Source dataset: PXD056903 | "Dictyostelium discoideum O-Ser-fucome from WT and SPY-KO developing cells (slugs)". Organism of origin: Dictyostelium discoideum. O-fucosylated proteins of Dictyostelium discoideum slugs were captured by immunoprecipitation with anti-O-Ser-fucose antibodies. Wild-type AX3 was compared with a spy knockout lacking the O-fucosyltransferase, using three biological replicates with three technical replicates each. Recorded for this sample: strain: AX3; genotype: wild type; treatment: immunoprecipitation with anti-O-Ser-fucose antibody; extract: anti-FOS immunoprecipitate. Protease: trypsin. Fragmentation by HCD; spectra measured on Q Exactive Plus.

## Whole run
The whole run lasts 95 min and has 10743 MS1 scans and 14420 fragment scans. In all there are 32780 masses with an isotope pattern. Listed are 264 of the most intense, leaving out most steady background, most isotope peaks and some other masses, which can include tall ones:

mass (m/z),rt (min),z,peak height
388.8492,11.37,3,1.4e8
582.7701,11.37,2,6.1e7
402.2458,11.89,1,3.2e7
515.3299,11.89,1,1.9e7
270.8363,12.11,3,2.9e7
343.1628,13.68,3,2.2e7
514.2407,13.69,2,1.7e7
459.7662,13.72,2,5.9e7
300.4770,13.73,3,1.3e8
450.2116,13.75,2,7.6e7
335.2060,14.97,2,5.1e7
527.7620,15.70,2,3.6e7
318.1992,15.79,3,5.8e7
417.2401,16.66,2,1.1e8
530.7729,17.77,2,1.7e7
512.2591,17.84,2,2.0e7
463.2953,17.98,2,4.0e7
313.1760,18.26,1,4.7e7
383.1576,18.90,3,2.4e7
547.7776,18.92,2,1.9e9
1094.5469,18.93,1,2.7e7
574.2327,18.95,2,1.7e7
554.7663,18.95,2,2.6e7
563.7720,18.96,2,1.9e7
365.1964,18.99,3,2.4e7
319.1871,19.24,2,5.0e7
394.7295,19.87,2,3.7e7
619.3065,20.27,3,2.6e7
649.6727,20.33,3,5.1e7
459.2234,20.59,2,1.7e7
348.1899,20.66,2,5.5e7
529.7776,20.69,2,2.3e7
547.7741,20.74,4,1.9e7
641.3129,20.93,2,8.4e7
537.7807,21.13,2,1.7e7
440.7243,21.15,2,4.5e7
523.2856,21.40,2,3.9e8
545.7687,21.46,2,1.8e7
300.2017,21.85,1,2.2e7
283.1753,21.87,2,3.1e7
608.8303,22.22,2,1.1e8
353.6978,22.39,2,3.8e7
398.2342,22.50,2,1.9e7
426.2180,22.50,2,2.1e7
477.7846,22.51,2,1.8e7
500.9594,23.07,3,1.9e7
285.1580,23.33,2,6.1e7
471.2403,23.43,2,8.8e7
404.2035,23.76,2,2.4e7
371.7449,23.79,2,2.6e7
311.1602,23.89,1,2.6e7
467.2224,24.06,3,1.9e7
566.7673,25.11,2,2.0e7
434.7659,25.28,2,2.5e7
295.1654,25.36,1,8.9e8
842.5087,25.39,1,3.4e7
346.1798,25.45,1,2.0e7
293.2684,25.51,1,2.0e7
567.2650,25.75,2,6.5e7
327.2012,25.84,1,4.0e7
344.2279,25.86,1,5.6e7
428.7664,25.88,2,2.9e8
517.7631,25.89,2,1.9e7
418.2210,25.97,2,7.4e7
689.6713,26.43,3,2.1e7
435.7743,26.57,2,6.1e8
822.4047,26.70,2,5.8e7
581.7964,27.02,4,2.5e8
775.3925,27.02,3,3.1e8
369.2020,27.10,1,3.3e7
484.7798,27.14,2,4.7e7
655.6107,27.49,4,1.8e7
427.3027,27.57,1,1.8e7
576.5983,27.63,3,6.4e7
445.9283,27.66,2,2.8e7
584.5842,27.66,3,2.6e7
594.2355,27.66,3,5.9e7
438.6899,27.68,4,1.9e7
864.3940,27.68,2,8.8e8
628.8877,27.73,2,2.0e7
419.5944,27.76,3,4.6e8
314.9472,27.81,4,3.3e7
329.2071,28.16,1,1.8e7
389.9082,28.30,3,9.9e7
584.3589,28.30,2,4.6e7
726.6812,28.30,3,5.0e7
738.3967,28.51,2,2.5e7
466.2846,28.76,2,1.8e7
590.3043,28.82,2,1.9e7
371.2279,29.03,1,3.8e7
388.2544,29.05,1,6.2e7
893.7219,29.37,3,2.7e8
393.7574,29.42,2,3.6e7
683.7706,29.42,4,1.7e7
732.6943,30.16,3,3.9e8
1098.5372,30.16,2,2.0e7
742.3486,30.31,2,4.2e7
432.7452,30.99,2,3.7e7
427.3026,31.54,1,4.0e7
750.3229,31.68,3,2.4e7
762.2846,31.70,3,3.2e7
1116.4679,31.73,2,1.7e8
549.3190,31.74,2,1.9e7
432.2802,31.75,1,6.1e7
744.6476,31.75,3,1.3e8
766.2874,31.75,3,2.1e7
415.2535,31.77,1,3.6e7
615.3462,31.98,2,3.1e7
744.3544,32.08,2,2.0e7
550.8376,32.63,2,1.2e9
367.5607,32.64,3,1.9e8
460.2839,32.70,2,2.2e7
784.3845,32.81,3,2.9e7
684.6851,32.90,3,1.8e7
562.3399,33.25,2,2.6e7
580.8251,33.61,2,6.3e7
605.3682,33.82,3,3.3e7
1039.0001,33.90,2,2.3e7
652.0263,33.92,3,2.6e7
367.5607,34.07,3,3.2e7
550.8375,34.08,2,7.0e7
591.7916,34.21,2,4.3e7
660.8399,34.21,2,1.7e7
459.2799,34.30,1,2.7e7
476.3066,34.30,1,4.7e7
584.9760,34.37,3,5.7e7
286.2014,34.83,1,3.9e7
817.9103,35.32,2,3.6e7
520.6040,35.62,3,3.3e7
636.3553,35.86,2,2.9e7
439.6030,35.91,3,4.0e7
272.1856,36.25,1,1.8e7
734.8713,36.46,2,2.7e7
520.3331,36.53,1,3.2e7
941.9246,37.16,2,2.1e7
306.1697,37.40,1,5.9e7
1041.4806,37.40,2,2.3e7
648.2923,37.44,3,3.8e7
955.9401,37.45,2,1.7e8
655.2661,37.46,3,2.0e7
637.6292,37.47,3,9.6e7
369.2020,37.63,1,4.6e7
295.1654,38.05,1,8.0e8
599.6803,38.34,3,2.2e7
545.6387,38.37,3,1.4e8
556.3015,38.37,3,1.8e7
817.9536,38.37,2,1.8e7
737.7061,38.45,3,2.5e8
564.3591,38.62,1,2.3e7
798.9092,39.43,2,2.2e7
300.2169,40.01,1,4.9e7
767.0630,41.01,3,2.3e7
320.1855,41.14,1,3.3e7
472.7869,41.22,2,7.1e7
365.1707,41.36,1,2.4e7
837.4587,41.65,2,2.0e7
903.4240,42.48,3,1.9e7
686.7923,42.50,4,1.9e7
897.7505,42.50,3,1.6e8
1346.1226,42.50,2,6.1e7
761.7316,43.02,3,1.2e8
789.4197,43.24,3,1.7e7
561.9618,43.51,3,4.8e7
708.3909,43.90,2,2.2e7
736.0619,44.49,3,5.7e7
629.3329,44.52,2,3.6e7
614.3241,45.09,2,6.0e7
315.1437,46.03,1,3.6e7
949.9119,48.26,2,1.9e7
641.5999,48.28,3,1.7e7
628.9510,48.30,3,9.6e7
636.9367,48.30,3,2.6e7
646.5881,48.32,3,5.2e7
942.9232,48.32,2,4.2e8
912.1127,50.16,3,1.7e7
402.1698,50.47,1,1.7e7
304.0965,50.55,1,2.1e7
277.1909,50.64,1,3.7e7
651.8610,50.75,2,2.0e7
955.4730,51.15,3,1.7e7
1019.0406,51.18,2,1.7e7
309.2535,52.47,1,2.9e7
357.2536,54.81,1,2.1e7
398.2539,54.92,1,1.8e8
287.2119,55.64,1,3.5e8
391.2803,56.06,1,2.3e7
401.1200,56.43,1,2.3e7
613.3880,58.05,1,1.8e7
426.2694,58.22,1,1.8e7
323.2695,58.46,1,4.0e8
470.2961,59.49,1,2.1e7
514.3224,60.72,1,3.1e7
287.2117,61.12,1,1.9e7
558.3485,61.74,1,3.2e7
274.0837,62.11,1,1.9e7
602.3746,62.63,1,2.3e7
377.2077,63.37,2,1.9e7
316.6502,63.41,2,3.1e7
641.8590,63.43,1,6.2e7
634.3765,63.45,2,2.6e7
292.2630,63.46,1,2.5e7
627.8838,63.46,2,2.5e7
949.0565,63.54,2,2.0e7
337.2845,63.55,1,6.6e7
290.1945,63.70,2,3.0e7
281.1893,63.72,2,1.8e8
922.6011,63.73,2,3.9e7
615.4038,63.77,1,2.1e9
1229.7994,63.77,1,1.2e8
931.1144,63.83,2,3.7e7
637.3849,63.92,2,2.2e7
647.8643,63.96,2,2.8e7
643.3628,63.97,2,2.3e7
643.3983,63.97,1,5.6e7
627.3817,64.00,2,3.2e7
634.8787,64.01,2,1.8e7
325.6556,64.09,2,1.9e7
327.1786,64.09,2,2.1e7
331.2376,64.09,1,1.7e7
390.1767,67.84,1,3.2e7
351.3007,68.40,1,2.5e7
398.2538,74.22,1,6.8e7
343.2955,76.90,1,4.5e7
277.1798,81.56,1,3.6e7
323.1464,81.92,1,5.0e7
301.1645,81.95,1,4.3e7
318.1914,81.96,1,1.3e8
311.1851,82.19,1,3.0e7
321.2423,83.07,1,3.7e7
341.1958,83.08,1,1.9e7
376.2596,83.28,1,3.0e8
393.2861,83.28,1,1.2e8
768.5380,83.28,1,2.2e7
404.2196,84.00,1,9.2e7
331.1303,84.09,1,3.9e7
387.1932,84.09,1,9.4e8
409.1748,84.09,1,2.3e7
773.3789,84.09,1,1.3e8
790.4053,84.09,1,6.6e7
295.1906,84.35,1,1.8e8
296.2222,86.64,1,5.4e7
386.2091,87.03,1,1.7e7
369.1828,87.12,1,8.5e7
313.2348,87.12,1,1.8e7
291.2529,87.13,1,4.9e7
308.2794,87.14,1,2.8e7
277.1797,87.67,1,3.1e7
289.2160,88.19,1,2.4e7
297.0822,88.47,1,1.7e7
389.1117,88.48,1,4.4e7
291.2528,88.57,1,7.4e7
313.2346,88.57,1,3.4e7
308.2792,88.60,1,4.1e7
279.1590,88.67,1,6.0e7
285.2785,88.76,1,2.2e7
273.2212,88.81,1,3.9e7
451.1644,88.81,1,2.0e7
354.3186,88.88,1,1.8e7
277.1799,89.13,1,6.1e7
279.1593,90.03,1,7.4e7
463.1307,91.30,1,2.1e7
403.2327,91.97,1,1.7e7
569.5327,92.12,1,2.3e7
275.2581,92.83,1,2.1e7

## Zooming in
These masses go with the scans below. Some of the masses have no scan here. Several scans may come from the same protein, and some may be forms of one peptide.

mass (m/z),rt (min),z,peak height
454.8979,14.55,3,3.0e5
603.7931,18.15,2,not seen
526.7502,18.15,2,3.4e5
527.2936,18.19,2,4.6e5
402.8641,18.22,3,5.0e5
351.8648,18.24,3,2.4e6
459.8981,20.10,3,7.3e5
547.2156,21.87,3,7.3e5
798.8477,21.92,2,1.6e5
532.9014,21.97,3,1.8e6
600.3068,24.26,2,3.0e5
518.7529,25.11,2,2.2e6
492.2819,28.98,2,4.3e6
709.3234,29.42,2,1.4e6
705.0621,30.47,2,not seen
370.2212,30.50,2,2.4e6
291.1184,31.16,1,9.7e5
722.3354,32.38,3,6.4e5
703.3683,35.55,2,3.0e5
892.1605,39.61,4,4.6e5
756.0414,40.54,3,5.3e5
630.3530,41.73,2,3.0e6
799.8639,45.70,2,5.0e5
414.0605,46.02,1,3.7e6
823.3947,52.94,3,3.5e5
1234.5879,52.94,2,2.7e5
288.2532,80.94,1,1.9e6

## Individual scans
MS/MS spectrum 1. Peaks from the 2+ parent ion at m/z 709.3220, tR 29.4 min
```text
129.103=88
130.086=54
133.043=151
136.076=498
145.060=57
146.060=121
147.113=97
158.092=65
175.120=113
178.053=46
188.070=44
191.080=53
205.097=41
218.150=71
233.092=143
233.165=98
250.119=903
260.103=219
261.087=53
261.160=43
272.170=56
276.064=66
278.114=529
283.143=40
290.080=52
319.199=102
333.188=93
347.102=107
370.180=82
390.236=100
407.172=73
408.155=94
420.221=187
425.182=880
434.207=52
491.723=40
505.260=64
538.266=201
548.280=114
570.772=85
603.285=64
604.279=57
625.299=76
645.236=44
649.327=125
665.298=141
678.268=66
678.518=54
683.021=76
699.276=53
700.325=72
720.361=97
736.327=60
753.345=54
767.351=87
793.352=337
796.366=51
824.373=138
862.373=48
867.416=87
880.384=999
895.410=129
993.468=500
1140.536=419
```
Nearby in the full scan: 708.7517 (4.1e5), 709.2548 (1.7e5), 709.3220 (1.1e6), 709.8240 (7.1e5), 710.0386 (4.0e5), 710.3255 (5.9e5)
Putative peptide: NYFISGAC(cam)DATAK (firm, 99%)
From: Guanine nucleotide-binding protein subunit beta (gpbA, P36408)
Matched peaks:
- 129.103: y1-H2O
- 130.086: y1-NH3
- 133.043: C(cam) immonium
- 136.076: Y immonium
- 145.060: internal-SG
- 147.113: y1
- 218.150: y2
- 233.165: internal-FI-CO
- 250.119: a2
- 260.103: b2-H2O
- 261.087: b2-NH3
- 261.160: internal-FI
- 276.064: internal-C(cam)D
- 278.114: b2
- 319.199: y3
- 347.102: internal-AC(cam)D
- 390.236: y4
- 407.172: b3-H2O
- 408.155: b3-NH3
- 425.182: b3
- 505.260: y5
- 538.266: b4
- 570.772: y11(2+)
- 625.299: b5
- 665.298: y6
- 700.325: precursor-H2O(2+)
- 736.327: y7
- 793.352: y8
- 862.373: y9-H2O
- 880.384: y9
- 993.468: y10
- 1140.536: y11

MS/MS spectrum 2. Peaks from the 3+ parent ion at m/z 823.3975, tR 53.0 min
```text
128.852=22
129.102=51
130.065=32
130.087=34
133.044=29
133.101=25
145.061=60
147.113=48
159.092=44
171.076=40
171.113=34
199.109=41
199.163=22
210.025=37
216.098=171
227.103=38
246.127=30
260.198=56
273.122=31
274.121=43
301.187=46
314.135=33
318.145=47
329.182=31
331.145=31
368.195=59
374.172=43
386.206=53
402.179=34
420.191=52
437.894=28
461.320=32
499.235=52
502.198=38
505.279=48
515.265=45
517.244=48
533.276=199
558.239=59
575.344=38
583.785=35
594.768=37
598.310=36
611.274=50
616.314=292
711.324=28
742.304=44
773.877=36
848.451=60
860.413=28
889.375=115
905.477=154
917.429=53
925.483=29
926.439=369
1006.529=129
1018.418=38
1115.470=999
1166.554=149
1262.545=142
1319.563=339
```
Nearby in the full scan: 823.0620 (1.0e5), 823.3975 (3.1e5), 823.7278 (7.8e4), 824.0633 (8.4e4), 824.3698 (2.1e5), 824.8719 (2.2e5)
Putative peptide: VSC(cam)LGVPTDGMALC(cam)TGSWDSLLK via the M+1 peak (good, 90%)
From: Guanine nucleotide-binding protein subunit beta (gpbA, P36408)
Matched peaks:
- 129.102: y1-H2O
- 130.087: y1-NH3
- 133.044: C(cam) immonium
- 147.113: y1
- 159.092: W immonium
- 260.198: y2
- 314.135: internal-PTD
- 331.145: internal-C(cam)LG
- 499.235: b5-H2O
- 502.198: internal-PTDGM
- 517.244: b5
- 575.344: y5
- 583.785: y10(2+)
- 598.310: b6-H2O
- 616.314: b6
- 848.451: y7
- 905.477: y8
- 917.429: y17-H2O(2+)
- 926.439: y17(2+)
- 1006.529: y9
- 1166.554: y10

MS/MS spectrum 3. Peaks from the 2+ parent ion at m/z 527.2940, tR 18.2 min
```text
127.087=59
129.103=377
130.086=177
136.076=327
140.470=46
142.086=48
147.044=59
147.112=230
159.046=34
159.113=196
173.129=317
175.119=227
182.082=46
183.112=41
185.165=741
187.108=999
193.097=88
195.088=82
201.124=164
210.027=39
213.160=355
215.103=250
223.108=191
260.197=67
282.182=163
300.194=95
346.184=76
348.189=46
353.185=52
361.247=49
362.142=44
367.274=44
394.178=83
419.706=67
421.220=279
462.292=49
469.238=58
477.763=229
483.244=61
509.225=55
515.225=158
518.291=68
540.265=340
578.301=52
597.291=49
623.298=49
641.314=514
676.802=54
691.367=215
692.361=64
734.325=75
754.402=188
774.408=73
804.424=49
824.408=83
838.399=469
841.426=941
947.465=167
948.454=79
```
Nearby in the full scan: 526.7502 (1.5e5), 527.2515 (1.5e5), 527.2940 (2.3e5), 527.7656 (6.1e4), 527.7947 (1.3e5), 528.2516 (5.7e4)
Putative peptide: VLSLTGHGNR (firm, 99%)
From: Guanine nucleotide-binding protein subunit beta (gpbA, P36408)
Matched peaks:
- 173.129: internal-LS-CO
- 175.119: y1
- 183.112: internal-LS-H2O
- 185.165: a2
- 195.088: internal-GH
- 201.124: internal-LS
- 213.160: b2
- 282.182: b3-H2O
- 300.194: b3
- 346.184: y3
- 421.220: y8(2+)
- 477.763: y9(2+)
- 483.244: y4
- 518.291: precursor-H2O(2+)
- 540.265: y5
- 623.298: y6-H2O
- 641.314: y6
- 754.402: y7
- 824.408: y8-NH3
- 841.426: y8

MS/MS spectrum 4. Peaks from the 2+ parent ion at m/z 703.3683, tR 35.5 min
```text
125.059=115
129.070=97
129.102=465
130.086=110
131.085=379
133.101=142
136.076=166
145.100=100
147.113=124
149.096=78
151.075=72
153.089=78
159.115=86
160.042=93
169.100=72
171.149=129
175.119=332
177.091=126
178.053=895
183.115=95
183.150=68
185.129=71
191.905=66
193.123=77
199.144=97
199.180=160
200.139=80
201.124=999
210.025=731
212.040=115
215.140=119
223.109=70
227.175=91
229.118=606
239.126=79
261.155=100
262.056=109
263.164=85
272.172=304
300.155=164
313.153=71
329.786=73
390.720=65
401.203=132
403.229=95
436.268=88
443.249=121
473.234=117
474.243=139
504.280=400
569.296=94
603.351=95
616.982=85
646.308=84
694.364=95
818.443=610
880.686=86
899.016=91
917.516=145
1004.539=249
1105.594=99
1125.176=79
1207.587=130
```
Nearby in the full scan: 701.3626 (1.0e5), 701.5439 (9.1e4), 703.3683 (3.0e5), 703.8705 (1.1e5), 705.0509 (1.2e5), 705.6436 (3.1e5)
Putative peptide: DLATSVSQVTNAAK via the M+1 peak (firm, 99%)
From: Talin-B (talB, Q54K81)
Matched peaks:
- 129.102: y1-H2O
- 130.086: y1-NH3
- 147.113: y1
- 200.139: y2-H2O
- 201.124: a2
- 229.118: b2
- 300.155: b3
- 401.203: b4
- 403.229: y4
- 504.280: y5
- 569.296: b6-H2O
- 603.351: y6
- 694.364: precursor-NH3(2+)
- 818.443: y8
- 917.516: y9
- 1004.539: y10
- 1105.594: y11

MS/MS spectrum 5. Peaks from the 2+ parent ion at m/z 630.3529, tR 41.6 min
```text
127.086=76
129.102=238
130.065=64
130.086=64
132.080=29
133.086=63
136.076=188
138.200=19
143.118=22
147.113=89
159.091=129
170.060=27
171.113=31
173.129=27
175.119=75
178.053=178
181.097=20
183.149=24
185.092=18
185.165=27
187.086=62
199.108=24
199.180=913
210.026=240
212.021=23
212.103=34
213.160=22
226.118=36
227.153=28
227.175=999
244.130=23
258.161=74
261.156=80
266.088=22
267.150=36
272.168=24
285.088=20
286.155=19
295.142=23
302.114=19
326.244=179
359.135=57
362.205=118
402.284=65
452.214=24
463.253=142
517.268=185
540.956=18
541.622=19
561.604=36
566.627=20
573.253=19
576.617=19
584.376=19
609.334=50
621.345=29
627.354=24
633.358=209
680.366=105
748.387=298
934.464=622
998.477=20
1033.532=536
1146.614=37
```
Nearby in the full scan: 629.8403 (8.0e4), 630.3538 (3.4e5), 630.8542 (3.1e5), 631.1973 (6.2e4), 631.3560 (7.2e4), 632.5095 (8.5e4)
Putative peptide: LLVWDGLTTNK (firm, 99%)
From: Guanine nucleotide-binding protein subunit beta (gpbA, P36408)
Matched peaks:
- 129.102: y1-H2O
- 130.086: y1-NH3
- 143.118: internal-GL-CO
- 147.113: y1
- 159.091: W immonium
- 171.113: internal-GL
- 185.165: internal-LV-CO
- 199.180: a2
- 213.160: internal-LV
- 227.175: b2
- 244.130: y2-NH3
- 258.161: internal-VW-CO
- 261.156: y2
- 286.155: internal-VW
- 302.114: internal-WD
- 326.244: b3
- 359.135: internal-WDG
- 362.205: y3
- 463.253: y4
- 517.268: y9(2+)
- 609.334: b5-H2O
- 621.345: precursor-H2O(2+)
- 627.354: b5
- 633.358: y6
- 748.387: y7
- 934.464: y8
- 1033.532: y9
- 1146.614: y10

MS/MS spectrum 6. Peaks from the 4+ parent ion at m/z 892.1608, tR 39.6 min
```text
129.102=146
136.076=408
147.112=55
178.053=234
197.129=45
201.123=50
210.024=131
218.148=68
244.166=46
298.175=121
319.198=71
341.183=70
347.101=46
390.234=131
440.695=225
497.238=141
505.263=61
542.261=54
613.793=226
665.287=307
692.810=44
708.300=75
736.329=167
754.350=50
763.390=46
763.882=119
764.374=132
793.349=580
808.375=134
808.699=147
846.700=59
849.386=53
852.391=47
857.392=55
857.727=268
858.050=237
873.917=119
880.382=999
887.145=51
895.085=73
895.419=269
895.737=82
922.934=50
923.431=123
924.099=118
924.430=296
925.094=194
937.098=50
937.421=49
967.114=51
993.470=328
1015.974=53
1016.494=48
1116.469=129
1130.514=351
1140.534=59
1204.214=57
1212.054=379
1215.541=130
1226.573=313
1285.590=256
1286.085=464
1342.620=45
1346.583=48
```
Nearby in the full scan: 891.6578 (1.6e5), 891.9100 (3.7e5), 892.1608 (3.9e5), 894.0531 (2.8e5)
Putative peptide: ITEFSDHNGDVMSVSVSPDKNYFISGAC(cam)DATAK via the M+3 peak (firm, 99%)
From: Guanine nucleotide-binding protein subunit beta (gpbA, P36408)
Matched peaks:
- 129.102: y1-H2O
- 136.076: Y immonium
- 147.112: y1
- 197.129: b2-H2O
- 201.123: y2-NH3
- 218.148: y2
- 319.198: y3
- 341.183: internal-PDK
- 347.101: internal-AC(cam)D
- 390.234: y4
- 440.695: y9(2+)
- 497.238: y10(2+)
- 505.263: y5
- 665.287: y6
- 708.300: b13-H2O(2+)
- 736.329: y7
- 764.374: y14-H2O(2+)
- 793.349: y8
- 808.375: b22(3+)
- 857.392: b23(3+)
- 857.727: b23(3+) M+1
- 880.382: y9
- 887.145: precursor-NH3(4+)
- 895.085: b24(3+)
- 895.419: b24(3+) M+1
- 922.934: y17(2+)
- 923.431: y17(2+) M+1
- 924.099: b25(3+)
- 924.430: b25(3+) M+1
- 993.470: y10
- 1015.974: y19(2+)
- 1116.469: b10
- 1130.514: b21(2+)
- 1140.534: y11
- 1212.054: b22(2+)
- 1215.541: b11
- 1285.590: b23(2+)
- 1286.085: b23(2+) M+1
- 1346.583: b12

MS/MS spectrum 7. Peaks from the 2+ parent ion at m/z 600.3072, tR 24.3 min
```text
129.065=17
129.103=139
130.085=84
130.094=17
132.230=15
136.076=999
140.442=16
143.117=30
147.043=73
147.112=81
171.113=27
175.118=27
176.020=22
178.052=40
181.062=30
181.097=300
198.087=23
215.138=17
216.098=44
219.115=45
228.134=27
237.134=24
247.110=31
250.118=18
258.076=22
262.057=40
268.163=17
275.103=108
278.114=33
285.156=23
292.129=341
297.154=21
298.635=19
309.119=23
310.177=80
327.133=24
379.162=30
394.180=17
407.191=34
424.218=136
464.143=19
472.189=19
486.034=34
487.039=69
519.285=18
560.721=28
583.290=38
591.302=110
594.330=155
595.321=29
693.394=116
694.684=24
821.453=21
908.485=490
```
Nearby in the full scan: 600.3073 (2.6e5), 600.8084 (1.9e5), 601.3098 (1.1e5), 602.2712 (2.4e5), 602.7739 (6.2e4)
Putative peptide: YQSQVGINYK (firm, 99%)
From: Arf GTPase activating protein (DDB_G0292148, Q54DK9)
Matched peaks:
- 129.103: y1-H2O
- 130.085: y1-NH3
- 136.076: Y immonium
- 143.117: internal-GI-CO
- 147.112: y1
- 171.113: internal-GI
- 198.087: internal-QS-H2O
- 216.098: internal-QS
- 228.134: internal-QV
- 250.118: internal-NY-CO
- 275.103: b2-NH3
- 278.114: internal-NY
- 285.156: internal-QVG
- 292.129: b2
- 310.177: y2
- 379.162: b3
- 407.191: y3-NH3
- 424.218: y3
- 591.302: precursor-H2O(2+)
- 594.330: y5
- 693.394: y6
- 821.453: y7
- 908.485: y8

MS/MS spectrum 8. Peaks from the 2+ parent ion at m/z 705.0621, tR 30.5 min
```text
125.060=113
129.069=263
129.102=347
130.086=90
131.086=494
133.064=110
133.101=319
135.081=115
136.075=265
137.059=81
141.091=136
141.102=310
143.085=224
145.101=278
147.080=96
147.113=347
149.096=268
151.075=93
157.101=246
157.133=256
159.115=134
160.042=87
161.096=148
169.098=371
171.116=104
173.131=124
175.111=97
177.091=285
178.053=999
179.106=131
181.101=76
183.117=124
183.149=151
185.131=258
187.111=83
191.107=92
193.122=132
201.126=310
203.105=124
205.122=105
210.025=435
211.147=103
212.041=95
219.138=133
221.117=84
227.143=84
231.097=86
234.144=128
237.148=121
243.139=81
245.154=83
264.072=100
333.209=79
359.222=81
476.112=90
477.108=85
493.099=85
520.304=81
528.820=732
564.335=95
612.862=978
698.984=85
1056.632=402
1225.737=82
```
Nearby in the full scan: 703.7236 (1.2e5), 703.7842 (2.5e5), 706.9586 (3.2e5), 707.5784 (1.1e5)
Putative peptide: unassigned

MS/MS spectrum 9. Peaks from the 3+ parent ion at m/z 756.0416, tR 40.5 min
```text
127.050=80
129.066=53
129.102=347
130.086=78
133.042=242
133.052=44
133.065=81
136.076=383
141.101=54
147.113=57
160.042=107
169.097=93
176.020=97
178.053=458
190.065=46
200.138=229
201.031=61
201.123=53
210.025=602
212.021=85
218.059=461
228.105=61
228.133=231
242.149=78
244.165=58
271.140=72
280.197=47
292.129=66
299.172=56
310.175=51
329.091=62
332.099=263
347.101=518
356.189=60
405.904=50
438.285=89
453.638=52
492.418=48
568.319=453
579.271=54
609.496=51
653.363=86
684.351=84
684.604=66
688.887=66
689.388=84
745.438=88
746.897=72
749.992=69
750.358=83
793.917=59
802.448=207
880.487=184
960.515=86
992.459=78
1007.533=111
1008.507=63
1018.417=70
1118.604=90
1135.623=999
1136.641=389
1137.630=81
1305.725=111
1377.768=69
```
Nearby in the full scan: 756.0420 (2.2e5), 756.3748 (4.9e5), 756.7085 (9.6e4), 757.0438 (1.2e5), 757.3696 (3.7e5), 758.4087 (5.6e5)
Putative peptide: C(cam)GEC(cam)GVNLAGIPALRPYQYK (firm, 99%)
From: Large ribosomal subunit protein eL34 (rpl34, Q54LV8)
Matched peaks:
- 129.066: internal-AG
- 129.102: y1-H2O
- 130.086: y1-NH3
- 133.042: a1
- 136.076: Y immonium
- 141.101: internal-PA-CO
- 147.113: y1
- 169.097: internal-PA
- 190.065: a2
- 200.138: internal-NL-CO
- 218.059: b2
- 228.133: internal-NL
- 242.149: internal-LAG
- 271.140: internal-GVN
- 292.129: internal-YQ
- 299.172: internal-NLA
- 310.175: y2
- 329.091: b3-H2O
- 347.101: b3
- 568.319: y9(2+)
- 653.363: y11(2+)
- 688.887: y12(2+)
- 689.388: y12(2+) M+1
- 745.438: y13(2+)
- 750.358: precursor-NH3(3+)
- 802.448: y14(2+)
- 880.487: y16(2+)
- 960.515: y17(2+)
- 1018.417: b10
- 1118.604: y9-NH3
- 1135.623: y9
- 1305.725: y11

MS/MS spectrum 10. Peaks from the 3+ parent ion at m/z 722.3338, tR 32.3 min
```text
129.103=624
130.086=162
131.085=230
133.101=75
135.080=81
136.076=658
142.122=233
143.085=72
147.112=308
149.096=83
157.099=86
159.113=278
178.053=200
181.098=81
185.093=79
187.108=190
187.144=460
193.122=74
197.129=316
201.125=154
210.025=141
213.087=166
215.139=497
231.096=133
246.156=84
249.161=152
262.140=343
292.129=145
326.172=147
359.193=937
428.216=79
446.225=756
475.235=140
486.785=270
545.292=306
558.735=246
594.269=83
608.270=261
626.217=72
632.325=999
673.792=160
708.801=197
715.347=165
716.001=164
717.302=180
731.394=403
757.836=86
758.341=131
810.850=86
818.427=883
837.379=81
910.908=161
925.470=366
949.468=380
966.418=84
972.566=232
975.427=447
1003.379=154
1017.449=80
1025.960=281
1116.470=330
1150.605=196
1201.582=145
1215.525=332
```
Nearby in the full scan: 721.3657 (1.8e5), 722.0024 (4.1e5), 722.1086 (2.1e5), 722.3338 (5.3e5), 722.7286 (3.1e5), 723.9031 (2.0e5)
Putative peptide: ITEFSDHNGDVMSVSVSPDK via the M+1 peak (firm, 99%)
From: Guanine nucleotide-binding protein subunit beta (gpbA, P36408)
Matched peaks:
- 129.103: y1-H2O
- 130.086: y1-NH3
- 147.112: y1
- 157.099: internal-SP-CO
- 159.113: internal-SV-CO
- 185.093: internal-SP
- 187.108: internal-SV
- 187.144: a2
- 197.129: b2-H2O
- 213.087: internal-PD
- 215.139: b2
- 231.096: internal-TE
- 262.140: y2
- 326.172: b3-H2O
- 359.193: y3
- 428.216: y4-H2O
- 446.225: y4
- 475.235: y9(2+)
- 545.292: y5
- 558.735: b10(2+)
- 608.270: b11(2+)
- 632.325: y6
- 673.792: b12(2+)
- 708.801: b13-NH3(2+)
- 716.001: precursor-H2O(3+)
- 717.302: b13(2+)
- 731.394: y7
- 757.836: b14-H2O(2+)
- 758.341: b14-H2O(2+) M+1
- 818.427: y8
- 837.379: y16(2+)
- 910.908: y17(2+)
- 949.468: y9
- 966.418: y18-H2O(2+)
- 975.427: y18(2+)
- 1017.449: y19-NH3(2+)
- 1025.960: y19(2+)
- 1116.470: b10
- 1215.525: b11

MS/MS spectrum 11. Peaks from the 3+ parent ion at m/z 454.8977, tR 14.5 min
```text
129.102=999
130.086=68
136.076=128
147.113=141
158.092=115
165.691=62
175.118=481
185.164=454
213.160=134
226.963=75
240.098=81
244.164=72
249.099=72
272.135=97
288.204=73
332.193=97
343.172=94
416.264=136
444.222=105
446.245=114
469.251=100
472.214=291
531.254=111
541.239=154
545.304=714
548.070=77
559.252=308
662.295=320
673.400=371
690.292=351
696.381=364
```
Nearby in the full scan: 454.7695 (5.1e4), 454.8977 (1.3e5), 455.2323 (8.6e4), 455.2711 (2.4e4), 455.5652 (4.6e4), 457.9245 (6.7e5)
Putative peptide: RDAESMKEQIR (firm, 99%)
From: Guanine nucleotide-binding protein subunit beta (gpbA, P36408)
Matched peaks:
- 158.092: y1-NH3
- 175.118: y1
- 272.135: b2
- 288.204: y2
- 343.172: b3
- 416.264: y3
- 444.222: a4
- 446.245: y7(2+)
- 472.214: b4
- 531.254: a5
- 541.239: b5-H2O
- 545.304: y4
- 559.252: b5
- 662.295: a6
- 673.400: y5
- 690.292: b6

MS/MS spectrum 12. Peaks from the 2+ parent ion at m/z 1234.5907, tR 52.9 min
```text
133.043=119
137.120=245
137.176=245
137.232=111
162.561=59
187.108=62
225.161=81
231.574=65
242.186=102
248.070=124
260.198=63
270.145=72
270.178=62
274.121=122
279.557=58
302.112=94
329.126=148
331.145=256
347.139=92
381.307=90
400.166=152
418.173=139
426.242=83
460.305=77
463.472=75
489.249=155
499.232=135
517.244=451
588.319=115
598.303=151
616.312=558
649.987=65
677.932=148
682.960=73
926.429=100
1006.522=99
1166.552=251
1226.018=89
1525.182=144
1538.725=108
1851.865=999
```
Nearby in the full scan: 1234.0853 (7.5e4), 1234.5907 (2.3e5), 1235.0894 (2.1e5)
Putative peptide: VSC(cam)LGVPTDGMALC(cam)TGSWDSLLK via the M+1 peak (good, 90%)
From: Guanine nucleotide-binding protein subunit beta (gpbA, P36408)
Matched peaks:
- 133.043: C(cam) immonium
- 187.108: b2
- 242.186: y2-H2O
- 248.070: internal-SC(cam)
- 260.198: y2
- 274.121: internal-C(cam)L
- 302.112: internal-WD
- 329.126: b3-H2O
- 331.145: internal-C(cam)LG
- 347.139: b3
- 418.173: internal-SC(cam)LG
- 489.249: a5
- 499.232: b5-H2O
- 517.244: b5
- 588.319: a6
- 598.303: b6-H2O
- 616.312: b6
- 926.429: y17(2+)
- 1006.522: y9
- 1166.552: y10
- 1538.725: y14
- 1851.865: y17

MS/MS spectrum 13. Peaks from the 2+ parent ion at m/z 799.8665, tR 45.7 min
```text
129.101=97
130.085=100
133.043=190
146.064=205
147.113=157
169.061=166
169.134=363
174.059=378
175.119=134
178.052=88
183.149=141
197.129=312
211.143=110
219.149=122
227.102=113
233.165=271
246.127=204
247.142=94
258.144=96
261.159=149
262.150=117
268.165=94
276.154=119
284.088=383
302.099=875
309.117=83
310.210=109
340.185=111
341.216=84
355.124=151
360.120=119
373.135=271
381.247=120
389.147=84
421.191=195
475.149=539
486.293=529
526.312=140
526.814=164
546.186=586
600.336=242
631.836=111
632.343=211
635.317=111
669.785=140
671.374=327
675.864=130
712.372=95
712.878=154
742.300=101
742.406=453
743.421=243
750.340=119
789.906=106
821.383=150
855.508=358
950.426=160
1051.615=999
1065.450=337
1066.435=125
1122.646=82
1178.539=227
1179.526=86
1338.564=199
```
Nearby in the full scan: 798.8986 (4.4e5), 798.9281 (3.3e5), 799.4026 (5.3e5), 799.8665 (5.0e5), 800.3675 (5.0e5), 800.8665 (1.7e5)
Putative peptide: IFC(cam)LDEADEMLSR (firm, 99%)
From: RNA helicase (ifdA, P90529)
Matched peaks:
- 133.043: C(cam) immonium
- 175.119: y1
- 233.165: a2
- 261.159: b2
- 262.150: y2
- 421.191: b3
- 635.317: y5
- 669.785: y11(2+)
- 750.340: y6
- 821.383: y7
- 950.426: y8
- 1065.450: y9
- 1178.539: y10
- 1338.564: y11

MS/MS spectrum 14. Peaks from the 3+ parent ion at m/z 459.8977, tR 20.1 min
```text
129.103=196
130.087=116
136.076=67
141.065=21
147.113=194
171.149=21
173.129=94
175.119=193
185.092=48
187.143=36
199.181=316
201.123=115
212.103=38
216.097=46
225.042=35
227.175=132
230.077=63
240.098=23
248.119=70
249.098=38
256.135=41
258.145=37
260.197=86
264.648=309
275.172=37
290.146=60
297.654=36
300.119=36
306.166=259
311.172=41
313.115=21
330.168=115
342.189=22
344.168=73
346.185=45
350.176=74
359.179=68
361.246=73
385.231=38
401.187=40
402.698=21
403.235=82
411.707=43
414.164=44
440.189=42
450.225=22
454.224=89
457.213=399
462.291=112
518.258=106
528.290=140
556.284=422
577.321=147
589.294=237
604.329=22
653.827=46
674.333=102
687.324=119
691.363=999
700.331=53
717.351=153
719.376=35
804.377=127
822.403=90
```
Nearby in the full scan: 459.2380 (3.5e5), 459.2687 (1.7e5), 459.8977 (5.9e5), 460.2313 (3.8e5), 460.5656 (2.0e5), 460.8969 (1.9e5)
Putative peptide: ANRDVMNDTTLK (firm, 99%)
From: Guanine nucleotide-binding protein subunit beta (gpbA, P36408)
Matched peaks:
- 129.103: y1-H2O
- 130.087: y1-NH3
- 147.113: y1
- 230.077: internal-ND
- 260.197: y2
- 342.189: b3
- 344.168: b6(2+)
- 346.185: y6(2+)
- 361.246: y3
- 401.187: b7(2+)
- 402.698: y7-H2O(2+)
- 411.707: y7(2+)
- 440.189: b4-NH3
- 454.224: precursor-NH3(3+)
- 457.213: b4
- 462.291: y4
- 528.290: a5
- 556.284: b5
- 577.321: y5
- 653.827: y11(2+)
- 674.333: y6-NH3
- 687.324: b6
- 691.363: y6
- 822.403: y7

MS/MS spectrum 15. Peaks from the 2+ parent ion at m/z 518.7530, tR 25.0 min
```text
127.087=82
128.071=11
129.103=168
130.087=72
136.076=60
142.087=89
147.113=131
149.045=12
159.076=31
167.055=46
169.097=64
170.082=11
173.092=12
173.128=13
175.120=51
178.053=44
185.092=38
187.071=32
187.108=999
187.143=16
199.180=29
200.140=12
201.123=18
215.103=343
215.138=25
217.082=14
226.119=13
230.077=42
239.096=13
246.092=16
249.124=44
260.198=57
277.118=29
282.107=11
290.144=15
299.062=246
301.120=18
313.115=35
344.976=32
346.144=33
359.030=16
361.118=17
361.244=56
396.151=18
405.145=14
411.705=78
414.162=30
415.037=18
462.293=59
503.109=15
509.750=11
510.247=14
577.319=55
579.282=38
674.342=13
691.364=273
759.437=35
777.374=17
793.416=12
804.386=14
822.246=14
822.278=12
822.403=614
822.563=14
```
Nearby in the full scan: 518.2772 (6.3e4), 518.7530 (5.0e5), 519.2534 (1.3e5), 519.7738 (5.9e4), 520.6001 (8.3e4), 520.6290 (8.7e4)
Against scan 14, the neutral mass is about 341.18 Da lighter. Shared peaks include scan 14's y1, y2, y3, y4, y5, y6, y7 and y7(2+). Moved by the same mass: scan 14's b5 to 215.103 (b2 here), b6 to 346.144 (b3 here).
Putative peptide: DVMNDTTLK (firm, 99%)
From: Guanine nucleotide-binding protein subunit beta (gpbA, P36408)
Matched peaks:
- 129.103: y1-H2O
- 130.087: y1-NH3
- 147.113: y1
- 187.108: a2
- 187.143: internal-TL-CO
- 215.103: b2
- 215.138: internal-TL
- 217.082: internal-DT
- 230.077: internal-ND
- 246.092: internal-MN
- 260.198: y2
- 346.144: b3
- 361.118: internal-MND
- 361.244: y3
- 411.705: y7(2+)
- 462.293: y4
- 509.750: precursor-H2O(2+)
- 577.319: y5
- 674.342: y6-NH3
- 691.364: y6
- 804.386: y7-H2O
- 822.403: y7

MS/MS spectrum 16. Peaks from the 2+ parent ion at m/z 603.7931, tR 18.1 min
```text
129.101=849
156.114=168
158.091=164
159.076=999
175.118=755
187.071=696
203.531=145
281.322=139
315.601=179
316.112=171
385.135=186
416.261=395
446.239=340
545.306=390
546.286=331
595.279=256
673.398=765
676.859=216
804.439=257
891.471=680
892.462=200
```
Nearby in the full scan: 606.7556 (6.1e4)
Relative to scan 11, this peptide measures about 156.10 Da lighter. Recurring here: that scan's y1, y3, y4, y5 and y7(2+). Moved by the same mass: scan 11's b3 to 187.071 (b2 here), b4 to 316.112 (b3 here).
Putative peptide: DAESMKEQIR (firm, 99%)
From: Guanine nucleotide-binding protein subunit beta (gpbA, P36408)
Matched peaks:
- 158.091: y1-NH3
- 159.076: a2
- 175.118: y1
- 187.071: b2
- 316.112: b3
- 385.135: b4-H2O
- 416.261: y3
- 446.239: y7(2+)
- 545.306: y4
- 595.279: precursor-NH3(2+)
- 673.398: y5
- 804.439: y6
- 891.471: y7

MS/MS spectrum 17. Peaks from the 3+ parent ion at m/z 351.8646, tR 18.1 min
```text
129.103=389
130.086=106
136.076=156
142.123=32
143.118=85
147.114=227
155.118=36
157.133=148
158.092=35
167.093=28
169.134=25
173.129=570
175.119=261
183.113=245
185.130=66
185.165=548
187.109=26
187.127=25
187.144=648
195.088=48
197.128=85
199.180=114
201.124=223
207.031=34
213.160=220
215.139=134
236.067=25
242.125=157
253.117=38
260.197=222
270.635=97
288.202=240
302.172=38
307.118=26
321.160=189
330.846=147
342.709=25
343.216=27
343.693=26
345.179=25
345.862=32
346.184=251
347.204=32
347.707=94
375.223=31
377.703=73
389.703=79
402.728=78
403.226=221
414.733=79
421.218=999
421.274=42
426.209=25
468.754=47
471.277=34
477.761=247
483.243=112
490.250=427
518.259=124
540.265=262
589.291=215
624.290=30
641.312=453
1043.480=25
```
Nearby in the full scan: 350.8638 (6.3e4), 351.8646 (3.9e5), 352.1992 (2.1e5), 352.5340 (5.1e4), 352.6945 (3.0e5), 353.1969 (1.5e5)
Same neutral mass as scan 3, in a different charge state and at about the same time. Shared peaks include scan 3's b2, y1, y3, y4, y5, y6, y8(2+) and y9(2+).
Putative peptide: VLSLTGHGNR (firm, 99%)
From: Guanine nucleotide-binding protein subunit beta (gpbA, P36408)
Matched peaks:
- 158.092: y1-NH3
- 167.093: internal-GH-CO
- 173.129: internal-LS-CO
- 175.119: y1
- 183.113: internal-LS-H2O
- 185.165: a2
- 187.144: internal-LT-CO
- 195.088: internal-GH
- 197.128: internal-LT-H2O
- 201.124: internal-LS
- 213.160: b2
- 215.139: internal-LT
- 242.125: y4(2+)
- 270.635: y5(2+)
- 302.172: internal-SLT
- 321.160: y6(2+)
- 345.862: precursor-H2O(3+)
- 346.184: y3
- 377.703: y7(2+)
- 421.218: y8(2+)
- 468.754: y9-H2O(2+)
- 477.761: y9(2+)
- 483.243: y4
- 540.265: y5
- 624.290: y6-NH3
- 641.312: y6

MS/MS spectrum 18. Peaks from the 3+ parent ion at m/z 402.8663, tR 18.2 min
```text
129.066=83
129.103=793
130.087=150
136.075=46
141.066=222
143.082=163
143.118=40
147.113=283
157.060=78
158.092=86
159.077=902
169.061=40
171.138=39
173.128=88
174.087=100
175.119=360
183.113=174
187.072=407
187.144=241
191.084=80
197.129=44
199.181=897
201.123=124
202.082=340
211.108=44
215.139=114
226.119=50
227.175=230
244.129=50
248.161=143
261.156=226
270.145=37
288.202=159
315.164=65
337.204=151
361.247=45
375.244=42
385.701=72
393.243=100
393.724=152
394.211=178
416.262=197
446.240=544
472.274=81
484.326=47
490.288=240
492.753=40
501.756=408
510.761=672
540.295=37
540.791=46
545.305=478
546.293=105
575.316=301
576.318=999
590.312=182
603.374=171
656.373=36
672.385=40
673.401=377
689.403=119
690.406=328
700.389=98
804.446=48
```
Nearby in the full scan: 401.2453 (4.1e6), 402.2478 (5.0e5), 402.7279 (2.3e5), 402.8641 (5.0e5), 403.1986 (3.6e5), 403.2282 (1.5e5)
Same neutral mass as scan 16, in a different charge state and at about the same time. The peaks in common include that scan's b2, y1, y3, y4, y5, y6 and y7(2+).
Putative peptide: DAESMKEQIR (firm, 99%)
From: Guanine nucleotide-binding protein subunit beta (gpbA, P36408)
Matched peaks:
- 158.092: y1-NH3
- 159.077: a2
- 169.061: b2-H2O
- 175.119: y1
- 187.072: b2
- 288.202: y2
- 337.204: y5(2+)
- 394.211: y6-NH3(2+)
- 416.262: y3
- 446.240: y7(2+)
- 501.756: y8-H2O(2+)
- 510.761: y8(2+)
- 545.305: y4
- 656.373: y5-NH3
- 673.401: y5
- 804.446: y6

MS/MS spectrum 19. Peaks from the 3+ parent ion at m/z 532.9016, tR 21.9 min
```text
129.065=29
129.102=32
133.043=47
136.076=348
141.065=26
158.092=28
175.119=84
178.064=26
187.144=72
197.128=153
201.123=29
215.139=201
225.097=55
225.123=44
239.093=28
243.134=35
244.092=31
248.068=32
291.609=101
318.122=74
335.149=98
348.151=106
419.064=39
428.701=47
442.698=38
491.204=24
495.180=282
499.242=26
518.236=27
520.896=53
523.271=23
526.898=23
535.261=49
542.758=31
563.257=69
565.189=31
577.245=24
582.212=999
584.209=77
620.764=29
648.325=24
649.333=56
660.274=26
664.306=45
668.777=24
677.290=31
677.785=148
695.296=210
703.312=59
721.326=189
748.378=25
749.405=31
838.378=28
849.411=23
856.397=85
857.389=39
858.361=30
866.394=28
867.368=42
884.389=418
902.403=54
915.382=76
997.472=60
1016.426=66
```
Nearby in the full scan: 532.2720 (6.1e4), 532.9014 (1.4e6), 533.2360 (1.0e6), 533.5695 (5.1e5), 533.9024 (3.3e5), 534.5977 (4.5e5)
Putative peptide: ELNSHTGYLSC(cam)C(cam)R (firm, 99%)
From: Guanine nucleotide-binding protein subunit beta (gpbA, P36408)
Matched peaks:
- 133.043: C(cam) immonium
- 136.076: Y immonium
- 158.092: y1-NH3
- 175.119: y1
- 201.123: internal-LS
- 215.139: a2
- 225.097: internal-SH
- 225.123: b2-H2O
- 243.134: b2
- 248.068: internal-SC(cam)
- 291.609: y4(2+)
- 318.122: y2-NH3
- 335.149: y2
- 348.151: y5(2+)
- 442.698: b8-H2O(2+)
- 495.180: y3
- 499.242: b9-H2O(2+)
- 526.898: precursor-H2O(3+)
- 542.758: b10-H2O(2+)
- 563.257: b5-H2O
- 565.189: y4-NH3
- 577.245: y9(2+)
- 582.212: y4
- 620.764: y10(2+)
- 664.306: b6-H2O
- 668.777: y11-H2O(2+)
- 677.290: y5-H2O
- 677.785: y11(2+)
- 695.296: y5
- 721.326: b7-H2O
- 858.361: y6
- 884.389: b8-H2O
- 902.403: b8
- 915.382: y7
- 997.472: b9-H2O
- 1016.426: y8

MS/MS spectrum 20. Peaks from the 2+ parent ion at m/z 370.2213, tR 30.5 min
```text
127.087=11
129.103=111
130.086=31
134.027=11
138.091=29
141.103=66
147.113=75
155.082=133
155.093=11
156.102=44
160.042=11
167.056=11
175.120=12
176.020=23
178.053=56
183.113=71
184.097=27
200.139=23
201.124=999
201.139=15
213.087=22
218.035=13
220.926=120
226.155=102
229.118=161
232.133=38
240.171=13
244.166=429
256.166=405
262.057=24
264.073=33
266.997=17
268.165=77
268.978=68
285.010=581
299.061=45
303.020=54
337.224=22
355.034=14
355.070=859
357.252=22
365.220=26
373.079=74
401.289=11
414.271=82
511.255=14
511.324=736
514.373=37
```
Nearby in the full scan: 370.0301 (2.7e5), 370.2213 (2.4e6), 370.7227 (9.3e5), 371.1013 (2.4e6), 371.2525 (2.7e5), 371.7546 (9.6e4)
Putative peptide: DLPGLPK (good, 85%)
From: Guanine nucleotide-binding protein subunit beta (gpbA, P36408)
Matched peaks:
- 127.087: internal-PG-CO
- 129.103: y1-H2O
- 130.086: y1-NH3
- 147.113: y1
- 155.082: internal-PG
- 201.124: a2
- 226.155: y2-H2O
- 229.118: b2
- 244.166: y2
- 256.166: y5(2+)
- 268.165: internal-LPG
- 357.252: y3
- 365.220: internal-PGLP
- 414.271: y4
- 511.324: y5

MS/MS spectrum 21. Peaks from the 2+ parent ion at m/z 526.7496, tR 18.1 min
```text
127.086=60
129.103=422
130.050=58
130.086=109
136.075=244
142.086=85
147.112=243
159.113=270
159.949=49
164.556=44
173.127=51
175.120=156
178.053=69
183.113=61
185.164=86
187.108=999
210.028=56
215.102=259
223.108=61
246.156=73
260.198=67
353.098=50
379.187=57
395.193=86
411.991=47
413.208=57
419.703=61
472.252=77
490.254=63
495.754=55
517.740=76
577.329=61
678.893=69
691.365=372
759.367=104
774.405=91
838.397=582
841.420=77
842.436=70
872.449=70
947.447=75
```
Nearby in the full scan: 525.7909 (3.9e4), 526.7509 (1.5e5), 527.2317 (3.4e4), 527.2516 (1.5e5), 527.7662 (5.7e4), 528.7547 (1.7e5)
Compared with scan 15, this peptide measures about 15.99 Da heavier. Shared peaks include that scan's b2, y1, y2, y5 and y6. Moved by the same mass, divided by the ion's charge: that scan's y7 to 838.397, y7(2+) to 419.703.
Putative peptide: DVM(ox)NDTTLK (firm, 98%)
From: Guanine nucleotide-binding protein subunit beta (gpbA, P36408)
Matched peaks:
- 129.103: y1-H2O
- 130.086: y1-NH3
- 147.112: y1
- 187.108: a2
- 215.102: b2
- 260.198: y2
- 419.703: y7(2+)
- 517.740: precursor-H2O(2+)
- 577.329: y5
- 691.365: y6
- 774.405: y7-CH4SO
- 838.397: y7

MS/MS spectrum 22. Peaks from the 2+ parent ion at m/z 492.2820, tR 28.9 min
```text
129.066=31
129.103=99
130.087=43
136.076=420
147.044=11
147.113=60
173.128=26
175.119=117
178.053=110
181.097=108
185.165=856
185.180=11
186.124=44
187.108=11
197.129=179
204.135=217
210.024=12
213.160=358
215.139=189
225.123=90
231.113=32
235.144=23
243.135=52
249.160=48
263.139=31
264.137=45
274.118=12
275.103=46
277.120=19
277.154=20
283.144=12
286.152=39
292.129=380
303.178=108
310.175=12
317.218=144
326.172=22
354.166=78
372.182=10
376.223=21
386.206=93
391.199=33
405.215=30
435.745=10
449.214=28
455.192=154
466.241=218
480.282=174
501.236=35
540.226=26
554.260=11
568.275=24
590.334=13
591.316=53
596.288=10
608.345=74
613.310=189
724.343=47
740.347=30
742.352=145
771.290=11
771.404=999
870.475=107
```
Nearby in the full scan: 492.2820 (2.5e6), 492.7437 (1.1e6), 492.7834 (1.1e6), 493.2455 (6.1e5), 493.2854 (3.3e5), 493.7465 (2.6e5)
Putative peptide: LVYQYIGK (firm, 99%)
From: Large ribosomal subunit protein eL34 (rpl34, Q54LV8)
Matched peaks:
- 129.103: y1-H2O
- 130.087: y1-NH3
- 136.076: Y immonium
- 147.113: y1
- 185.165: a2
- 186.124: y2-H2O
- 187.108: y2-NH3
- 204.135: y2
- 213.160: b2
- 235.144: internal-VY-CO
- 249.160: internal-YI-CO
- 263.139: internal-VY
- 277.154: internal-YI
- 292.129: internal-YQ
- 317.218: y3
- 376.223: b3
- 386.206: y6(2+)
- 391.199: internal-VYQ
- 405.215: internal-QYI
- 435.745: y7(2+)
- 455.192: internal-YQY
- 480.282: y4
- 554.260: internal-VYQY
- 568.275: internal-YQYI
- 591.316: y5-NH3
- 608.345: y5
- 771.404: y6
- 870.475: y7

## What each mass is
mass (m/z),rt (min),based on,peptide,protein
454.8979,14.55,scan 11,RDAESMKEQIR,gpbA
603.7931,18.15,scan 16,DAESMKEQIR,gpbA
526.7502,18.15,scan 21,DVM(ox)NDTTLK,gpbA
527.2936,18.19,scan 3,VLSLTGHGNR,gpbA
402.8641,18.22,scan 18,DAESMKEQIR,gpbA
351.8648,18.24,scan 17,VLSLTGHGNR,gpbA
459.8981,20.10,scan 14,ANRDVMNDTTLK,gpbA
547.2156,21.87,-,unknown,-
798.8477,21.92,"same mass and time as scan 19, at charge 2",ELNSHTGYLSC(cam)C(cam)R,gpbA
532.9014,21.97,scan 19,ELNSHTGYLSC(cam)C(cam)R,gpbA
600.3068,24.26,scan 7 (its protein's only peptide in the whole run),YQSQVGINYK,Arf GTPase activating protein (Q54DK9) (rests on one peptide)
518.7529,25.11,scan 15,DVMNDTTLK,gpbA
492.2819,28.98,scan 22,LVYQYIGK,rpl34
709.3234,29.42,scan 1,NYFISGAC(cam)DATAK,gpbA
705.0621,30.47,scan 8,unknown,-
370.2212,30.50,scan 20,DLPGLPK,gpbA
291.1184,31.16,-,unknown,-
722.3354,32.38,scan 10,ITEFSDHNGDVMSVSVSPDK via the M+1 peak,gpbA
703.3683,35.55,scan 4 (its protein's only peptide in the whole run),DLATSVSQVTNAAK via the M+1 peak,talB (rests on one peptide)
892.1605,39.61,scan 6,ITEFSDHNGDVMSVSVSPDKNYFISGAC(cam)DATAK via the M+3 peak,gpbA
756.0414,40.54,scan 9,C(cam)GEC(cam)GVNLAGIPALRPYQYK,rpl34
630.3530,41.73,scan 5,LLVWDGLTTNK,gpbA
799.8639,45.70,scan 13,IFC(cam)LDEADEMLSR,ifdA
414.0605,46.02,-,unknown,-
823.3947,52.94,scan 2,VSC(cam)LGVPTDGMALC(cam)TGSWDSLLK via the M+1 peak,gpbA
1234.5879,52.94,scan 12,VSC(cam)LGVPTDGMALC(cam)TGSWDSLLK via the M+1 peak,gpbA
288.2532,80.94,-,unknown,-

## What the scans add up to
- Scans 1, 2, 3, 5, 6, 10, 11, 12, 14, 15, 16, 17, 18, 19, 20 and 21: 12 peptides of Guanine nucleotide-binding protein subunit beta (gpbA, P36408). These scans cover residues 14-36, 41-47, 86-96, 145-157, 184-216 and 312-344 of its 347 residues.
- Scans 9 and 22: 2 peptides of Large ribosomal subunit protein eL34 (rpl34, Q54LV8). These scans cover residues 30-37 and 44-63 of its 122 residues.